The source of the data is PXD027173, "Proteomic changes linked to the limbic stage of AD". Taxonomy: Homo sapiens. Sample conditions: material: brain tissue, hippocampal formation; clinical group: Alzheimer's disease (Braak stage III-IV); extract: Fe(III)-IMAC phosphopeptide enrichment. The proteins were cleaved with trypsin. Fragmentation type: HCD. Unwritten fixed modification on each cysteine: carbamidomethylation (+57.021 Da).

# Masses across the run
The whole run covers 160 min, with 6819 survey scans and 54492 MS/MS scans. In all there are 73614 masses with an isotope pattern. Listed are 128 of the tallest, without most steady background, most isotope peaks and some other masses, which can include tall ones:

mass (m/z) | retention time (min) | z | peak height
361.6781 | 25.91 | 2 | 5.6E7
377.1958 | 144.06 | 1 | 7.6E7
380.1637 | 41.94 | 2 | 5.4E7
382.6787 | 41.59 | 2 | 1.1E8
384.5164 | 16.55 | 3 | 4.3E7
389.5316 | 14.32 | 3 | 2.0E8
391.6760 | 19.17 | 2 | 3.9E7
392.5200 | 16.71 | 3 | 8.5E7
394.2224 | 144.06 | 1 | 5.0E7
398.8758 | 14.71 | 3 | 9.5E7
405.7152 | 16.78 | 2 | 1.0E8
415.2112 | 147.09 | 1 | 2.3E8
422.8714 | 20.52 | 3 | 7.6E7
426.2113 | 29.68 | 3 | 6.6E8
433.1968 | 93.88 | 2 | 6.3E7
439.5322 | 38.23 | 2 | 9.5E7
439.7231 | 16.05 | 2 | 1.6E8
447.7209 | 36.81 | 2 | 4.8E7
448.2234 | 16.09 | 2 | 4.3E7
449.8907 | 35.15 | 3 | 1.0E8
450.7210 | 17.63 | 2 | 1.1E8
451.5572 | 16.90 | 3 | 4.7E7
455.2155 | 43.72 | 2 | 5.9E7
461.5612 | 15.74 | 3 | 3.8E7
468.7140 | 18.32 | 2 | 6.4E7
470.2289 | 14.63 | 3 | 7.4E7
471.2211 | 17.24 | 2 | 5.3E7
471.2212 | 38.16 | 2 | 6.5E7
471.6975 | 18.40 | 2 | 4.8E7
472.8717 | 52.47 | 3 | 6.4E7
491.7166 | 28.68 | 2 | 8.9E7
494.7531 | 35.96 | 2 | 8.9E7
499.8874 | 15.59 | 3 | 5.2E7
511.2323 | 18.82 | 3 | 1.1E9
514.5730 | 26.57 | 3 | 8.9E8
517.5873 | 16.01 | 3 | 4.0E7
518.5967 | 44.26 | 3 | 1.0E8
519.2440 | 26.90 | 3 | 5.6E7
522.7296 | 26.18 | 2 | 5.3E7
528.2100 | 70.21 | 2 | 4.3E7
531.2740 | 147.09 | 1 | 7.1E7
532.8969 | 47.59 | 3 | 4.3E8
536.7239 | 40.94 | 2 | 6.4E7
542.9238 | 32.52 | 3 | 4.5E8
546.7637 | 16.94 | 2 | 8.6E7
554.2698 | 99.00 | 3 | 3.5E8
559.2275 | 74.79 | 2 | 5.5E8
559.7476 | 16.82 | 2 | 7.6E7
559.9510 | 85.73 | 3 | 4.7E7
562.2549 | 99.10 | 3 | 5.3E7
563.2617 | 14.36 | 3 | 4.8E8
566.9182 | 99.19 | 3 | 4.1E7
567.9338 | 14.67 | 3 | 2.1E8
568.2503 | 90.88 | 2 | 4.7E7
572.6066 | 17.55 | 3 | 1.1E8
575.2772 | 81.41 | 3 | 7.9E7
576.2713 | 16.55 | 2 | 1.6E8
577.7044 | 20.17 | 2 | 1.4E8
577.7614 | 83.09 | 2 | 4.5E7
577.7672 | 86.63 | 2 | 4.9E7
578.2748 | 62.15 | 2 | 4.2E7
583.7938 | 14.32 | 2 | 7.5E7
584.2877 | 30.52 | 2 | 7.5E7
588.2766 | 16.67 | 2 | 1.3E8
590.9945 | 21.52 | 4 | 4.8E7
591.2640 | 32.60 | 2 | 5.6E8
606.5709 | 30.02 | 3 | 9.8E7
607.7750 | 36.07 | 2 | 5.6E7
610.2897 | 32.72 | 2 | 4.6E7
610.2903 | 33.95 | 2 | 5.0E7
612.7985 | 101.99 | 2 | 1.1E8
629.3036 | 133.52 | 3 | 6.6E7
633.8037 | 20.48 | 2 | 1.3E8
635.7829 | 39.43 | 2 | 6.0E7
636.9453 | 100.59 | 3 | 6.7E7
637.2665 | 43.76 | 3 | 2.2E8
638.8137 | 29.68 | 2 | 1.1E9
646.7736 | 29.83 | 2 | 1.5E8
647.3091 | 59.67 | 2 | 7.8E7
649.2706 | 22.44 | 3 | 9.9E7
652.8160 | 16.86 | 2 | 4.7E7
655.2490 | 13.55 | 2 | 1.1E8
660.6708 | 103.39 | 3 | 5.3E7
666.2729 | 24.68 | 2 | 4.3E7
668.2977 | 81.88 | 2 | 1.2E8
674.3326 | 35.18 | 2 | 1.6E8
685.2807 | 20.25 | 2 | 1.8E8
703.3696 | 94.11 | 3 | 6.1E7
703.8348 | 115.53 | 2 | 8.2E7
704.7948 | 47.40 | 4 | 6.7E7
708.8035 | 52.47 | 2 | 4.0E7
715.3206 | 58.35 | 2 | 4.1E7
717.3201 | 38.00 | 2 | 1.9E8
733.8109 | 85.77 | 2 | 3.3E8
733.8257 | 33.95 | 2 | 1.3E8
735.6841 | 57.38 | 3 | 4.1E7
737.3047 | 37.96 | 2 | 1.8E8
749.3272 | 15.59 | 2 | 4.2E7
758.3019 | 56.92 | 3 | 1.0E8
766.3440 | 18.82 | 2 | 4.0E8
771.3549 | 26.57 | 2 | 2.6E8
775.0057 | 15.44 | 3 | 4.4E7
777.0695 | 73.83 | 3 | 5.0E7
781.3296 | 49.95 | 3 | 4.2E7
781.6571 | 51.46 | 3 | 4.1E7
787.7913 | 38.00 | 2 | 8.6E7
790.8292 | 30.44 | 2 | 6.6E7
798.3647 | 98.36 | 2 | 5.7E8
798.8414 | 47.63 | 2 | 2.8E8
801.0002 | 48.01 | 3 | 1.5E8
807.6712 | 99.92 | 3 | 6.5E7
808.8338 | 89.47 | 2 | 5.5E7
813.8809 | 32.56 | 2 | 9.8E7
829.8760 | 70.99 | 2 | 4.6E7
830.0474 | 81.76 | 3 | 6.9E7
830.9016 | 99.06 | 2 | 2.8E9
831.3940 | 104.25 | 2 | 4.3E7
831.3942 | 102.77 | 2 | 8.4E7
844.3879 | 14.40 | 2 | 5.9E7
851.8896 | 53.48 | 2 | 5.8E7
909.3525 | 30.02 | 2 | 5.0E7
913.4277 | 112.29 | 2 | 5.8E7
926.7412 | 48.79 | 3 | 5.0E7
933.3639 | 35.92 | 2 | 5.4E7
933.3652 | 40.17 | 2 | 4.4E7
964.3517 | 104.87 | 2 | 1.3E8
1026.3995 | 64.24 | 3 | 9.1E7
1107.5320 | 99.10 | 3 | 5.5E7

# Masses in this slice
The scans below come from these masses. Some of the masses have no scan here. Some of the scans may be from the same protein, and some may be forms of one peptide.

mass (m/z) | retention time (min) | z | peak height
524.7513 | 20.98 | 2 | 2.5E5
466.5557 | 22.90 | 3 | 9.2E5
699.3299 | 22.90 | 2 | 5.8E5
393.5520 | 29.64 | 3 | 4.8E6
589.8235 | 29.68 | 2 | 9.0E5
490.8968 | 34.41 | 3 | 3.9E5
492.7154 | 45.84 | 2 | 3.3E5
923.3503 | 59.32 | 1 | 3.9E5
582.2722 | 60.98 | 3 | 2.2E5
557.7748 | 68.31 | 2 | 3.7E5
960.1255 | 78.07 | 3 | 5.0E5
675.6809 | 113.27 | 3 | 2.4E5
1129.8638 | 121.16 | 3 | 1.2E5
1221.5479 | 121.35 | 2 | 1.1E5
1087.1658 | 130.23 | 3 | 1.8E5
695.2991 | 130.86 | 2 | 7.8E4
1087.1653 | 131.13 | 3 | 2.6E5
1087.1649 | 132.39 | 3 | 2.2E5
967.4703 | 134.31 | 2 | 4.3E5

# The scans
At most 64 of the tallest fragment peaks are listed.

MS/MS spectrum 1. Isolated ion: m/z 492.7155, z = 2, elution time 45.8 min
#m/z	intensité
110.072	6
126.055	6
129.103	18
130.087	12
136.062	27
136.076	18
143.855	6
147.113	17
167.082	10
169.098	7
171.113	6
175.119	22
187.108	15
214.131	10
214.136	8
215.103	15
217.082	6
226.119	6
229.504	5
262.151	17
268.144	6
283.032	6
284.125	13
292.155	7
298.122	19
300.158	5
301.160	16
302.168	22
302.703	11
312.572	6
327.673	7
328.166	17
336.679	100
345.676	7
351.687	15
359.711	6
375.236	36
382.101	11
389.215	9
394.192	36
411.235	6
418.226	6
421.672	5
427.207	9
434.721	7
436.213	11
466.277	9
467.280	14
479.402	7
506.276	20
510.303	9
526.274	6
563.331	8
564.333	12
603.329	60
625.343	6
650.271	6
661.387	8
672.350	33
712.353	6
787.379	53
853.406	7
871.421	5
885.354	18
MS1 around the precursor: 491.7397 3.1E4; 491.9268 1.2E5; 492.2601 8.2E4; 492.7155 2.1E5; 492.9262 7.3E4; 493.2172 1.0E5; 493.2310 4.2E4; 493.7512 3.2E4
Fragment matches: [(175.12, "y1"), (187.11, "a2"), (215.10, "b2"), (262.15, "y2"), (283.03, "internal-DS[Phospho]"), (284.13, "b3-H3PO4"), (302.17, "y5++"), (336.68, "y6-H3PO4++"), (375.24, "y3"), (382.10, "b3"), (394.19, "y7-H3PO4++"), (506.28, "y4"), (603.33, "y5"), (672.35, "y6-H3PO4"), (787.38, "y7-H3PO4"), (885.35, "y7")]
Peptide candidates:
#1 VDS[Phospho]PMLSR, very high, 99%
Source protein: Serine/threonine-protein kinase BRSK1 (BRSK1, Q8TDC3)

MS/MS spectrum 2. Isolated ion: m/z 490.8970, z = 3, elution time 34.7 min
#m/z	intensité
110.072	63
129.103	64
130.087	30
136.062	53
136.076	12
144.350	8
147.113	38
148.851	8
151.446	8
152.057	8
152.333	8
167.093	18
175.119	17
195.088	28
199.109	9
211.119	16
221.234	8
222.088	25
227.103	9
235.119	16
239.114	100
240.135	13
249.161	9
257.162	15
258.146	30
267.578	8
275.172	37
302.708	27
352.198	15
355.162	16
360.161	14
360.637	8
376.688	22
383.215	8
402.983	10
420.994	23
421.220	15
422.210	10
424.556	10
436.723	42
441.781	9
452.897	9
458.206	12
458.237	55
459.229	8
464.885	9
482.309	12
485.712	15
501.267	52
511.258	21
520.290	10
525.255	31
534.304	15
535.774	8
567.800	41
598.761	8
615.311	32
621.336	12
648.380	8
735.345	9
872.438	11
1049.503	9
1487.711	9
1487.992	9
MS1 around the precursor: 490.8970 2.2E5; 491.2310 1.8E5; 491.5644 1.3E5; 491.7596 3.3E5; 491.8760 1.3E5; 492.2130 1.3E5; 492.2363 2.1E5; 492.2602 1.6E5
Fragment matches: [(110.07, "H immonium"), (129.10, "y1-H2O"), (130.09, "y1-NH3"), (147.11, "y1"), (199.11, "internal-PE-CO"), (211.12, "a2"), (227.10, "internal-PE"), (239.11, "b2"), (257.16, "y2-H2O"), (258.15, "y2-NH3"), (275.17, "y2"), (352.20, "b3"), (355.16, "internal-PEQ"), (360.16, "b6++"), (376.69, "y6++"), (421.22, "b4-H3PO4"), (436.72, "b8-H3PO4++"), (458.24, "parent-H3PO4+++"), (485.71, "b8++"), (501.27, "y4"), (511.26, "y9-H3PO4++"), (534.30, "b5-H3PO4"), (567.80, "y10-H3PO4++"), (598.76, "b10++"), (615.31, "y5"), (621.34, "b6-H3PO4"), (735.35, "y6-NH3"), (872.44, "b8-H3PO4")]
Peptide candidates:
#1 THLS[Phospho]LSHNPEQK, high, 90%
#2 THLSLS[Phospho]HNPEQK, very low, 10%
Source protein: C-1-tetrahydrofolate synthase, cytoplasmic (MTHFD1, P11586)

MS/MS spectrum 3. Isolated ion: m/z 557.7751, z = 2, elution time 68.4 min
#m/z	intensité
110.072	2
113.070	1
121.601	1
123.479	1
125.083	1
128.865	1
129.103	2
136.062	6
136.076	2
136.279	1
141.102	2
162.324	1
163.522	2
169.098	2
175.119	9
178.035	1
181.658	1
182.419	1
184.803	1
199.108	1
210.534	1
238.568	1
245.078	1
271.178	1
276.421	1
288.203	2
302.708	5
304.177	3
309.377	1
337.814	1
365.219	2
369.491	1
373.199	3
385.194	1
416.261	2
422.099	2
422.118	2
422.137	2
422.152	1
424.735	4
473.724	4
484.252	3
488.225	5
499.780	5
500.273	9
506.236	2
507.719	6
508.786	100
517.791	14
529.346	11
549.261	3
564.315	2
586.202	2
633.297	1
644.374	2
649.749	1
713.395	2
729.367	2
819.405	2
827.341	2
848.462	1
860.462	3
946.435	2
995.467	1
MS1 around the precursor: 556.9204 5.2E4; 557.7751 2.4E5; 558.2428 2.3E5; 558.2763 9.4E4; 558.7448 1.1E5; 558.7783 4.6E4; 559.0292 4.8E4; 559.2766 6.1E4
Fragment matches: [(175.12, "y1"), (271.18, "y2-NH3"), (288.20, "y2"), (304.18, "b2"), (373.20, "b3-H3PO4"), (416.26, "y3"), (488.23, "b4-H3PO4"), (508.79, "parent-H3PO4++"), (529.35, "y4"), (549.26, "parent-NH3++"), (586.20, "b4"), (644.37, "y5"), (713.40, "y6-H3PO4"), (729.37, "b6-H3PO4"), (827.34, "b6"), (860.46, "y7-H3PO4")]
Peptide candidates:
#1 RFS[Phospho]DIQIR, very high, 99%
Source protein: C-1-tetrahydrofolate synthase, cytoplasmic (MTHFD1, P11586)

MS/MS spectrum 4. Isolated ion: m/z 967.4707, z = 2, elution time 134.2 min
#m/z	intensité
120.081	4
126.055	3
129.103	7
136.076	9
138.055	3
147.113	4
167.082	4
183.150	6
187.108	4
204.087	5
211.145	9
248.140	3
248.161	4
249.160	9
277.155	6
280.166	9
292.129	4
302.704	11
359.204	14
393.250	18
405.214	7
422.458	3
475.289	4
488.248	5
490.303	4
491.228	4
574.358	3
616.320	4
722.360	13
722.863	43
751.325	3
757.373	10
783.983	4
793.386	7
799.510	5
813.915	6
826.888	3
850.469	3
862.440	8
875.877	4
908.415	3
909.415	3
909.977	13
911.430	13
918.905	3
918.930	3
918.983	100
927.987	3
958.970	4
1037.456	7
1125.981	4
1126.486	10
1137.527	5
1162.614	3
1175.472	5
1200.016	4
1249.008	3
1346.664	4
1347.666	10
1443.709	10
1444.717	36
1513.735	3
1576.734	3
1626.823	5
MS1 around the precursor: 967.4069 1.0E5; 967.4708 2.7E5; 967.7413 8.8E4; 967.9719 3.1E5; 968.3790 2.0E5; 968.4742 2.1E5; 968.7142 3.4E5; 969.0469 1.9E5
Fragment matches: [(120.08, "F immonium"), (183.15, "a2"), (211.15, "b2"), (359.20, "y3"), (393.25, "b4-H3PO4"), (488.25, "y4"), (490.30, "b5-H3PO4"), (491.23, "b4"), (722.36, "y13++"), (793.39, "y7"), (799.51, "b8-H3PO4"), (908.42, "y8"), (909.42, "y8 isotope"), (1037.46, "y9"), (1346.66, "y12"), (1443.71, "y13")]
Peptide candidates:
#1 LPLS[Phospho]PPLVEDSAFEPSR, very high, 99%
Source protein: Molybdopterin synthase catalytic subunit (MOCS2, O96007)

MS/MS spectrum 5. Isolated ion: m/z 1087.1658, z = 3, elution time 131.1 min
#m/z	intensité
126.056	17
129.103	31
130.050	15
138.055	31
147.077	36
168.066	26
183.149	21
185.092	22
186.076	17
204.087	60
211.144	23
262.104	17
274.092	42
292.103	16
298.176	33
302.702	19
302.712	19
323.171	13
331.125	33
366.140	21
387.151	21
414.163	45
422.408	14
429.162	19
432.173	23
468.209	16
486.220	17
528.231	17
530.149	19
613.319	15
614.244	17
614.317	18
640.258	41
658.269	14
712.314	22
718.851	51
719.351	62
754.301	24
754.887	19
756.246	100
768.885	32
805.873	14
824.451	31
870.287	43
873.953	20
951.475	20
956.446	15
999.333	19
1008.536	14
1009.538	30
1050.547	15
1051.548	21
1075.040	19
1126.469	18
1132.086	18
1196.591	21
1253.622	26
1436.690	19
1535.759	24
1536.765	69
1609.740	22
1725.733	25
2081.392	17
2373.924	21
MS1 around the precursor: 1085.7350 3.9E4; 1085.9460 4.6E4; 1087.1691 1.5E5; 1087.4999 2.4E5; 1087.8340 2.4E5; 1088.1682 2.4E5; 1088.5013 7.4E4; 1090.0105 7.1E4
Fragment matches: [(130.05, "y1-NH3"), (147.08, "y1"), (185.09, "b2"), (262.10, "y2"), (298.18, "internal-LPS"), (331.13, "y3-H3PO4"), (387.15, "b4"), (429.16, "internal-PDTD"), (432.17, "y4-H3PO4"), (468.21, "b5-H2O"), (486.22, "b5"), (528.23, "internal-PDTDV"), (530.15, "y4"), (613.32, "internal-PLSSVE"), (614.32, "b6"), (658.27, "y6-H3PO4"), (718.85, "b14++"), (719.35, "b14++ isotope"), (756.25, "y6"), (824.45, "b8"), (870.29, "y7"), (951.48, "b19-H2O++"), (999.33, "y8"), (1008.54, "b10"), (1436.69, "b14"), (1535.76, "b15")]
Peptide candidates:
#1 SPSDVKPLPSPDTDVPLSSVEIENPETS[Phospho]DQ, high, 85%
#2 SPSDVKPLPSPDTDVPLSSVEIENPET[Phospho]SDQ, very low, 10%
Source protein: Glycophorin-A (GYPA, P02724)

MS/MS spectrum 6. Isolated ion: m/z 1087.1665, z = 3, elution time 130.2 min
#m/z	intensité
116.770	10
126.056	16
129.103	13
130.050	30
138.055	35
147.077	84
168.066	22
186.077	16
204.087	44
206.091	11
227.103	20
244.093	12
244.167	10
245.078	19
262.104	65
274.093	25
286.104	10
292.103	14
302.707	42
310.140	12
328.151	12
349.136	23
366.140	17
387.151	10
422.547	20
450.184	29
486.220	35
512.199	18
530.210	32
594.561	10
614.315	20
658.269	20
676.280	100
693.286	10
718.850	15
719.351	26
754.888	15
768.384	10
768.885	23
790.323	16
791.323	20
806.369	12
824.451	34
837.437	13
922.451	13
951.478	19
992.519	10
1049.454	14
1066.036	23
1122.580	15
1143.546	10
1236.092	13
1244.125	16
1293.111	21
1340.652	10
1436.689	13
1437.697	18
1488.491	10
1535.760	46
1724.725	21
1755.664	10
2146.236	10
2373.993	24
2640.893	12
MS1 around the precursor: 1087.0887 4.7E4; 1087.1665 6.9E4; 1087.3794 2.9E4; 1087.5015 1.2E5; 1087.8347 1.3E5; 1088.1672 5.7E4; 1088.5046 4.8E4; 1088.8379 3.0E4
Fragment matches: [(130.05, "y1-NH3"), (147.08, "y1"), (227.10, "internal-PE"), (244.09, "y2-H2O"), (245.08, "y2-NH3"), (262.10, "y2"), (310.14, "internal-PET-H2O"), (328.15, "internal-PET"), (349.14, "y3"), (387.15, "b4"), (450.18, "y4"), (486.22, "b5"), (530.21, "internal-PETSD"), (614.32, "b6"), (658.27, "y6-H2O"), (676.28, "y6"), (693.29, "internal-PLSS[Phospho]VE"), (718.85, "b14++"), (719.35, "b14++ isotope"), (768.38, "b15++"), (790.32, "y7"), (824.45, "b8"), (951.48, "b19-H3PO4++"), (1436.69, "b14"), (1437.70, "b14 isotope"), (1535.76, "b15"), (1724.73, "y15")]
Peptide candidates:
#1 SPSDVKPLPSPDTDVPLSS[Phospho]VEIENPETSDQ, low, 50%
#2 SPSDVKPLPSPDTDVPLS[Phospho]SVEIENPETSDQ, low, 40%
Source protein: Glycophorin-A (GYPA, P02724)

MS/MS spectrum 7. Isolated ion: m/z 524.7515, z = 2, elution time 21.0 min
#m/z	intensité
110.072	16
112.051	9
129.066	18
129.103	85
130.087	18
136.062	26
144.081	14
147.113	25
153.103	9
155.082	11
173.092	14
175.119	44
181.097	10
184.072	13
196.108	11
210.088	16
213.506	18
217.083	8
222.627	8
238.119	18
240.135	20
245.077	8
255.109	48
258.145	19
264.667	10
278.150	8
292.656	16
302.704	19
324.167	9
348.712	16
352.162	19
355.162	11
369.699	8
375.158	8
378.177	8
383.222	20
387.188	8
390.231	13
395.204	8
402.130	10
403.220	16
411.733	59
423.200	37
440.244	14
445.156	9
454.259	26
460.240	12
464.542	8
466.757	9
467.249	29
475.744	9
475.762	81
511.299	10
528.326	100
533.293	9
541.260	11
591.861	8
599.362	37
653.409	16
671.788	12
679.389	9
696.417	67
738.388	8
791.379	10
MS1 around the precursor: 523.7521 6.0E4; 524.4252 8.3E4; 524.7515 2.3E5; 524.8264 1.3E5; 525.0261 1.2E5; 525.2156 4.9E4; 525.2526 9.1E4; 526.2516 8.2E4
Fragment matches: no ion series assigned
Peptide candidates: no peptide assigned

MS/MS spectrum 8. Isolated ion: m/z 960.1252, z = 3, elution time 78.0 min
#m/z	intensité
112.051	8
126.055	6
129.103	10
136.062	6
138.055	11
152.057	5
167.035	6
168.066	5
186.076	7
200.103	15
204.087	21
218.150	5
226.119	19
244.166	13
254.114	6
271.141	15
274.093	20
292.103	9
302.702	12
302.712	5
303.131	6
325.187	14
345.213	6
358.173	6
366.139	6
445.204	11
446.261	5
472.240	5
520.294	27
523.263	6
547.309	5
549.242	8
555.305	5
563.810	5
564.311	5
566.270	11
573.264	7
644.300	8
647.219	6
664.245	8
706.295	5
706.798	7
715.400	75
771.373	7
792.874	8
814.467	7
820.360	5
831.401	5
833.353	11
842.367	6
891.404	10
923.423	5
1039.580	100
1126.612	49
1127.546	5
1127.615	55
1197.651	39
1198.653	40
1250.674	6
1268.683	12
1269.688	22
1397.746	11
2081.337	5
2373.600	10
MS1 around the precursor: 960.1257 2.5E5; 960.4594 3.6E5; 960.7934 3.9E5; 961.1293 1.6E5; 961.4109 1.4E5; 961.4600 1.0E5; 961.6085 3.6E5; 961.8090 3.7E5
Fragment matches: [(129.10, "y1-H2O"), (200.10, "internal-AQ"), (226.12, "internal-PQ"), (244.17, "y2"), (271.14, "internal-AAQ"), (325.19, "internal-PQV"), (345.21, "y3"), (358.17, "internal-QAAS"), (446.26, "y4"), (472.24, "internal-PATTT"), (520.29, "y10++"), (547.31, "y5"), (563.81, "y11++"), (564.31, "y11++ isotope"), (566.27, "b6-NH3"), (706.30, "b14++"), (706.80, "b14++ isotope"), (715.40, "y7"), (771.37, "b8"), (814.47, "y8"), (1039.58, "y10"), (1126.61, "y11"), (1127.62, "y11 isotope"), (1197.65, "y12"), (1198.65, "y12 isotope"), (1250.67, "y13-H2O"), (1268.68, "y13")]
Peptide candidates:
#1 GASPNRSTS[Phospho]VSSQ[Deamidated]AAQAASPQVPATTTPK, moderate, 70%
#2 GASPNRSTS[Phospho]VSSQAAQ[Deamidated]AASPQVPATTTPK, very low, 10%
#3 GASPN[Deamidated]RSTS[Phospho]VSSQAAQAASPQVPATTTPK, very low, 5%
Source protein: Dystonin (DST, Q03001)

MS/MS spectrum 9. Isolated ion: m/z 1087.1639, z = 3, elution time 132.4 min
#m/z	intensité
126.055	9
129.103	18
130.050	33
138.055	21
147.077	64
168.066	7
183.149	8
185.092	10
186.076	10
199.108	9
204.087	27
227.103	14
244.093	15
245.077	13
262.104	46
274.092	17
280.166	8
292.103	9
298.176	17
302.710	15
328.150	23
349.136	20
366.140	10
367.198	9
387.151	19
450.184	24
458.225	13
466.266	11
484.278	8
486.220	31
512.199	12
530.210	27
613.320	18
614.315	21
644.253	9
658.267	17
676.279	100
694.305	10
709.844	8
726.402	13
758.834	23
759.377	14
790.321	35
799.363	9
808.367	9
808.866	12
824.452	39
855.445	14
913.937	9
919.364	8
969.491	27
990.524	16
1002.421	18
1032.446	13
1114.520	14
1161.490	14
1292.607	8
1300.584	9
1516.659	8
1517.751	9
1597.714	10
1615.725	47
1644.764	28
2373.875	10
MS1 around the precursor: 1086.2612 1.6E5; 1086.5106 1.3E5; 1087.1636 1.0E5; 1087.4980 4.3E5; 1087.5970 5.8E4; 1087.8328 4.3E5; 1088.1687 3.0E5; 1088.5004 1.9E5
Same precursor as scan 5. A modification may sit on another residue here, which would move the fragments between the two sites. Recurring here: scan 5's b2, b4, b5, b6, b8, y1 and y2.
Fragment matches: [(130.05, "y1-NH3"), (147.08, "y1"), (185.09, "b2"), (199.11, "internal-PE-CO"), (227.10, "internal-PE"), (244.09, "y2-H2O"), (245.08, "y2-NH3"), (262.10, "y2"), (280.17, "internal-PLS-H2O"), (298.18, "internal-PLS"), (328.15, "internal-PET"), (349.14, "y3"), (387.15, "b4"), (450.18, "y4"), (458.23, "a5"), (484.28, "internal-PLSSV"), (486.22, "b5"), (530.21, "internal-PETSD"), (613.32, "internal-PLSSVE"), (614.32, "b6"), (658.27, "y6-H2O"), (676.28, "y6"), (709.84, "b14-H3PO4++"), (758.83, "b14++"), (759.38, "b15-H3PO4++"), (790.32, "y7"), (799.36, "b15-H2O++"), (808.37, "b15++"), (808.87, "b15++ isotope"), (824.45, "b8"), (919.36, "y8"), (990.52, "b10-H3PO4"), (1032.45, "y9"), (1114.52, "b21++"), (1161.49, "y10"), (1292.61, "b24++"), (1300.58, "b12"), (1516.66, "b14"), (1517.75, "b15-H3PO4"), (1597.71, "b15-H2O"), (1615.73, "b15"), (1644.76, "y15")]
Peptide candidates:
#1 SPSDVKPLPS[Phospho]PDTDVPLSSVEIENPETSDQ, very high, 99%
Source protein: Glycophorin-A (GYPA, P02724)

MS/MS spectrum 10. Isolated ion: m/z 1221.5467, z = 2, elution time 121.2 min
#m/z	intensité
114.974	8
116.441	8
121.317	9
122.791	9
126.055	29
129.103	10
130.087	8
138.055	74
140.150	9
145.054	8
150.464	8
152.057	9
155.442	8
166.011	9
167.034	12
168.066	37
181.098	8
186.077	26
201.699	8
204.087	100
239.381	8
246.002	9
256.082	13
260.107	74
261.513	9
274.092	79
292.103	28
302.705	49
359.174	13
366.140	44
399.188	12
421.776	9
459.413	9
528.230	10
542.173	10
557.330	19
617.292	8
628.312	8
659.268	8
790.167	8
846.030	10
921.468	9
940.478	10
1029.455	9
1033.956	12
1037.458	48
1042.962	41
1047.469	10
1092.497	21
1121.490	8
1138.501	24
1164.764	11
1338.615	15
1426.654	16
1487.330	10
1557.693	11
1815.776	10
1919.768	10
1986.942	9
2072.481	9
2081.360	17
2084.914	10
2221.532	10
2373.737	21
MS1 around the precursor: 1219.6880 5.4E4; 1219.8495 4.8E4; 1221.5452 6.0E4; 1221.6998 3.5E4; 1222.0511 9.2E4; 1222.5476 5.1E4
Fragment matches: [(129.10, "y1-H2O"), (130.09, "y1-NH3"), (260.11, "b2"), (359.17, "b3"), (399.19, "internal-PTAE"), (528.23, "internal-PTAEE"), (557.33, "y5"), (617.29, "y11-H2O++"), (628.31, "b6"), (659.27, "internal-PTAEEM"), (1033.96, "y19-NH3++"), (1037.46, "y9"), (1138.50, "y10"), (1338.62, "y12")]
Peptide candidates:
#1 MQVPTAEEMSSLTPESS[Phospho]PELAK, moderate, 70%
#2 MQVPTAEEMSSLTPES[Phospho]SPELAK, very low, 15%
Source protein: Serine/threonine-protein kinase BRSK1 (BRSK1, Q8TDC3)

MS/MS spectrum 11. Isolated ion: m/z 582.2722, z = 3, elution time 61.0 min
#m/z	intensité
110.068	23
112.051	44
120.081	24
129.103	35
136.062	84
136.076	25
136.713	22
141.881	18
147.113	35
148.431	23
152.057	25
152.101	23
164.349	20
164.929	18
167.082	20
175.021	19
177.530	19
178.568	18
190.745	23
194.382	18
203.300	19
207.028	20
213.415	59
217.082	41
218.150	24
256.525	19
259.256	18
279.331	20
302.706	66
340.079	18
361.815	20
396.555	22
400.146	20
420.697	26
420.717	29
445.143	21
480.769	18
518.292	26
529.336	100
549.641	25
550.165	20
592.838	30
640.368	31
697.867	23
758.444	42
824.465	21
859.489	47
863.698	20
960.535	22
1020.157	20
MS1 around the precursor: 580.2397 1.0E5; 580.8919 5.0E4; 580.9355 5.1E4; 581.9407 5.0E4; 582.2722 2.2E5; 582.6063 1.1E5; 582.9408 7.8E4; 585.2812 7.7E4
Fragment matches: [(129.10, "y1-H2O"), (147.11, "y1"), (217.08, "b2"), (218.15, "y2"), (400.15, "b4-H3PO4"), (480.77, "y9++"), (529.34, "y5"), (640.37, "y6-NH3"), (758.44, "y7"), (859.49, "y8"), (960.54, "y9")]
Peptide candidates:
#1 SES[Phospho]NSSITTTQPTIAK, low, 45%
#2 SESNSS[Phospho]ITTTQPTIAK, very low, 30%
#3 SESNS[Phospho]SITTTQPTIAK, very low, 25%
Source protein: Dystonin (DST, Q03001)

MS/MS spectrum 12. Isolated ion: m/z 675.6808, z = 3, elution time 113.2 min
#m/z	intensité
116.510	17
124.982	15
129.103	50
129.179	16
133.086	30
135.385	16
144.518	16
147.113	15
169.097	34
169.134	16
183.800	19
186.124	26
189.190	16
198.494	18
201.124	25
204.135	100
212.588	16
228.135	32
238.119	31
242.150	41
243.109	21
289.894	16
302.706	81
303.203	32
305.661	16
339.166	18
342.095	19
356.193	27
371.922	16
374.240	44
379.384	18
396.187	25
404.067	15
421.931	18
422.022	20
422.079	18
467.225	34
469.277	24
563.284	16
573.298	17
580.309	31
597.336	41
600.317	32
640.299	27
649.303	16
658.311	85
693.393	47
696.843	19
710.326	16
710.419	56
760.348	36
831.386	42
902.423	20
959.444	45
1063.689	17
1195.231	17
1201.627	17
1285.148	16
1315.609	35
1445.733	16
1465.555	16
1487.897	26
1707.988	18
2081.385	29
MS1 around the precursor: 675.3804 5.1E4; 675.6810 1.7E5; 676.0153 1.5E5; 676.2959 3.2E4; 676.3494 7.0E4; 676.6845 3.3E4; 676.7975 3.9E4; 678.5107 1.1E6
Fragment matches: [(242.15, "b2"), (356.19, "internal-VQQ"), (469.28, "b4"), (580.31, "b5-NH3"), (597.34, "b5"), (649.30, "y10-H2O++"), (658.31, "y10++"), (693.39, "b6-NH3"), (710.42, "b6"), (1315.61, "y10")]
Peptide candidates:
#1 QLVQQLEARMEFAWIY, high, 90%
Source protein: Protein PAT1 homolog 2 (PATL2, C9JE40)

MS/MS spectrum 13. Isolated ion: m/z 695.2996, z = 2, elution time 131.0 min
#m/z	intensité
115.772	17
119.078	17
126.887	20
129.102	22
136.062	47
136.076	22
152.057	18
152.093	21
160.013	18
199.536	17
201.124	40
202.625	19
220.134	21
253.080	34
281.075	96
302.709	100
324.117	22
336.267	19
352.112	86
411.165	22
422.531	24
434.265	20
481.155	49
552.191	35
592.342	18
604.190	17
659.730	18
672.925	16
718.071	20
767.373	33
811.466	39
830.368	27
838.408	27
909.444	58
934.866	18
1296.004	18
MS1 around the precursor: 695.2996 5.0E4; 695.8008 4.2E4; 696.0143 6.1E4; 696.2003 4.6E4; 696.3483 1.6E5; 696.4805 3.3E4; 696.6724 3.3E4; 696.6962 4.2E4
Fragment matches: [(136.08, "Y immonium"), (481.16, "b4"), (811.47, "y7-H3PO4"), (909.44, "y7")]
Peptide candidates:
#1 SDYDRGRT[Phospho]PSR, low, 40%
#2 SDYDRGRTPS[Phospho]R, very low, 20%
Source protein: Ribonuclease 3 (DROSHA, Q9NRR4), if the peptide is right

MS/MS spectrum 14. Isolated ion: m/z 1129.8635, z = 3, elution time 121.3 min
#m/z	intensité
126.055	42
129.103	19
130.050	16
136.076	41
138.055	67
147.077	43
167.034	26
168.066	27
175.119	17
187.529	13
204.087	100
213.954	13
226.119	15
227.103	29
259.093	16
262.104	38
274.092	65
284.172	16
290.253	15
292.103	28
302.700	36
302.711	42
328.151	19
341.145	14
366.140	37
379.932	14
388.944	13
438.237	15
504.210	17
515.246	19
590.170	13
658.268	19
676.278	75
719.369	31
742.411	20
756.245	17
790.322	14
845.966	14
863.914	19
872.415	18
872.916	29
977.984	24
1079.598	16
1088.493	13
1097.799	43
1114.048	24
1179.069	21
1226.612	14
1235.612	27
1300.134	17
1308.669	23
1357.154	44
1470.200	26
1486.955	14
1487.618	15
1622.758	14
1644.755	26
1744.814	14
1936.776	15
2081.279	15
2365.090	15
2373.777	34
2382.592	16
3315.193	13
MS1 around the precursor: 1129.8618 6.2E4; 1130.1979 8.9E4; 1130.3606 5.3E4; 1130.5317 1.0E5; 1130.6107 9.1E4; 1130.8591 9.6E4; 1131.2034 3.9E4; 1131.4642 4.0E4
Compared with scan 5, the neutral mass is about 128.09 Da heavier. Shared peaks include scan 5's y1 and y2. Moved by the same mass: that scan's b4 to 515.25 (b5 here), b6 to 742.41 (b7 here).
Fragment matches: [(130.05, "y1-NH3"), (147.08, "y1"), (262.10, "y2"), (328.15, "internal-PET"), (341.15, "internal-ENP"), (515.25, "b5"), (658.27, "y6-H2O"), (676.28, "y6"), (742.41, "b7"), (790.32, "y7"), (872.42, "b16++"), (872.92, "b16++ isotope"), (1114.05, "b21++"), (1226.61, "b23-NH3++"), (1644.76, "b15")]
Peptide candidates:
#1 KSPSDVKPLPS[Phospho]PDTDVPLSSVEIENPETSDQ, low, 60%
#2 KSPSDVKPLPSPDTDVPLS[Phospho]SVEIENPETSDQ, very low, 10%
#3 KSPSDVKPLPSPDTDVPLSS[Phospho]VEIENPETSDQ, very low, 10%
#4 KSPSDVKPLPSPDT[Phospho]DVPLSSVEIENPETSDQ, very low, 5%
Source protein: Glycophorin-A (GYPA, P02724)

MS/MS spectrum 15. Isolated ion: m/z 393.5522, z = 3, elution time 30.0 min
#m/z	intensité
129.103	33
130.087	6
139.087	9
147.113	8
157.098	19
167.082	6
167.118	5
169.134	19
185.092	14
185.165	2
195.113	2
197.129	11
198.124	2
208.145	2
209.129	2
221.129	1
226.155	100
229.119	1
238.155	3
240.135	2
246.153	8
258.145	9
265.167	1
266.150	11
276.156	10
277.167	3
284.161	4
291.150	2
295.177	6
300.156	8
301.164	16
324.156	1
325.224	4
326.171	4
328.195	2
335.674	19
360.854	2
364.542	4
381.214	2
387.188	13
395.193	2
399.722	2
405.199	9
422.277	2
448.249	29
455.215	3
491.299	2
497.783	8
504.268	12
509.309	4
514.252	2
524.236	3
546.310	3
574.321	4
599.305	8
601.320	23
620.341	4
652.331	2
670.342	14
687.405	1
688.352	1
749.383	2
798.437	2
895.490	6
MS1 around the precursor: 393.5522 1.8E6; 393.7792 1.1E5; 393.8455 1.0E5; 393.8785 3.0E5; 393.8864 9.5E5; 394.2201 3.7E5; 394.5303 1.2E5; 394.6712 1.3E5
Fragment matches: [(157.10, "a2"), (167.08, "b2-H2O"), (185.09, "b2"), (266.15, "b3-H2O"), (284.16, "b3"), (364.54, "y10+++"), (395.19, "b4-H2O"), (448.25, "y8++"), (497.78, "y9++"), (546.31, "y10++"), (895.49, "y8")]
Peptide candidates:
#1 SPVEGLGRAHR, high, 90%
Source protein: U5 small nuclear ribonucleoprotein TSSC4 (TSSC4, Q9Y5U2)

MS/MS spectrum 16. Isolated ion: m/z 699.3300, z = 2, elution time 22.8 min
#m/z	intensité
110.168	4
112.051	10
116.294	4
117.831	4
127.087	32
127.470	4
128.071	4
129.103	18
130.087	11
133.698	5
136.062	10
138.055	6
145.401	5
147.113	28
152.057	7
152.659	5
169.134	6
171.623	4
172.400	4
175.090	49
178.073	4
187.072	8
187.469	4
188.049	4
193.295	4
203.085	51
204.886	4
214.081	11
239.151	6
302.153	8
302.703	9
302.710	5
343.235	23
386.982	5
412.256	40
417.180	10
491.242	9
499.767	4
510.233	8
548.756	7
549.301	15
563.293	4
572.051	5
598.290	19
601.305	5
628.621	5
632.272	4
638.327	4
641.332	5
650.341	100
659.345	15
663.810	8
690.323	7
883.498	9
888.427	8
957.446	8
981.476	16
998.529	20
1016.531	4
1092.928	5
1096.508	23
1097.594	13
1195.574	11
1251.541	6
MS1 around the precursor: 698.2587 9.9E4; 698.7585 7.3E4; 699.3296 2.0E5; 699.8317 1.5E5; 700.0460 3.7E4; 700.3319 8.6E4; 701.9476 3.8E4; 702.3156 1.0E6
Fragment matches: [(129.10, "y1-H2O"), (130.09, "y1-NH3"), (147.11, "y1"), (175.09, "a2"), (203.09, "b2"), (302.15, "b3"), (343.24, "y3"), (412.26, "y4-H3PO4"), (417.18, "b4"), (491.24, "y8++"), (499.77, "y9-H3PO4++"), (510.23, "y4"), (548.76, "y9++"), (549.30, "y10-H3PO4++"), (598.29, "y10++"), (632.27, "b6"), (638.33, "y5"), (650.34, "parent-H3PO4++"), (663.81, "y11++"), (690.32, "parent-H2O++"), (883.50, "y8-H3PO4"), (888.43, "b8"), (957.45, "b9-H3PO4"), (981.48, "y8"), (998.53, "y9-H3PO4"), (1096.51, "y9"), (1097.59, "y10-H3PO4"), (1195.57, "y10"), (1251.54, "b11")]
Peptide candidates:
#1 AMVDSQQKS[Phospho]PVK, very high, 99%
Source protein: Dystonin (DST, Q03001)

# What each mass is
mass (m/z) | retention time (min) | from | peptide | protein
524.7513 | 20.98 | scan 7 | no label | -
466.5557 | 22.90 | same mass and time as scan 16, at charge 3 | AMVDSQQKS[Phospho]PVK | DST
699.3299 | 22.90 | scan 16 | AMVDSQQKS[Phospho]PVK | DST
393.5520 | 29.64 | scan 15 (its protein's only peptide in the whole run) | SPVEGLGRAHR | TSSC4 (rests on one peptide)
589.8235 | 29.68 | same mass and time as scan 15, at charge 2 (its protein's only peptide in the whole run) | SPVEGLGRAHR | TSSC4 (rests on one peptide)
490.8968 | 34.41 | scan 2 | THLS[Phospho]LSHNPEQK (site uncertain) | MTHFD1
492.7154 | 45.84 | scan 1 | VDS[Phospho]PMLSR | BRSK1
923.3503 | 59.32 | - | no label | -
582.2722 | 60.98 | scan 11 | SES[Phospho]NSSITTTQPTIAK (site uncertain) | DST
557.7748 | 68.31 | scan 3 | RFS[Phospho]DIQIR | MTHFD1
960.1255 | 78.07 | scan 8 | GASPNRSTS[Phospho]VSSQ[Deamidated]AAQAASPQVPATTTPK (uncertain) | DST
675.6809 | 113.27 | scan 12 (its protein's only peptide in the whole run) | QLVQQLEARMEFAWIY | PATL2 (rests on one peptide)
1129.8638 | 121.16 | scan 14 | KSPSDVKPLPS[Phospho]PDTDVPLSSVEIENPETSDQ (site uncertain) | GYPA
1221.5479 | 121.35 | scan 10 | MQVPTAEEMSSLTPESS[Phospho]PELAK (site uncertain) | BRSK1
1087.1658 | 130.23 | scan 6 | SPSDVKPLPSPDTDVPLSS[Phospho]VEIENPETSDQ (site uncertain) | GYPA
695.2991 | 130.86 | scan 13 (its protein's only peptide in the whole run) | SDYDRGRT[Phospho]PSR (only a guess) | DROSHA, if the peptide is right (rests on one peptide)
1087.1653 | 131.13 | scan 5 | SPSDVKPLPSPDTDVPLSSVEIENPETS[Phospho]DQ (site uncertain) | GYPA
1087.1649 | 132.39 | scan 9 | SPSDVKPLPS[Phospho]PDTDVPLSSVEIENPETSDQ | GYPA
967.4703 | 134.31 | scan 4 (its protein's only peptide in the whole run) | LPLS[Phospho]PPLVEDSAFEPSR | MOCS2 (rests on one peptide)

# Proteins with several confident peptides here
- Scans 1 and 10: 2 peptides of Serine/threonine-protein kinase BRSK1 (BRSK1, Q8TDC3). These scans cover residues 382-389 and 571-592 of its 778 residues.
- Scans 2 and 3: 2 peptides of C-1-tetrahydrofolate synthase, cytoplasmic (MTHFD1, P11586). These scans cover residues 488-495 and 867-878 of its 935 residues.
- Scans 5, 6, 9 and 14: 2 peptides of Glycophorin-A (GYPA, P02724). These scans cover residues 120-150 of its 150 residues.
- Scans 8, 11 and 16: 3 peptides of Dystonin (DST, Q03001). These scans cover residues 1374-1385, 7362-7377 and 7414-7442 of its 7570 residues.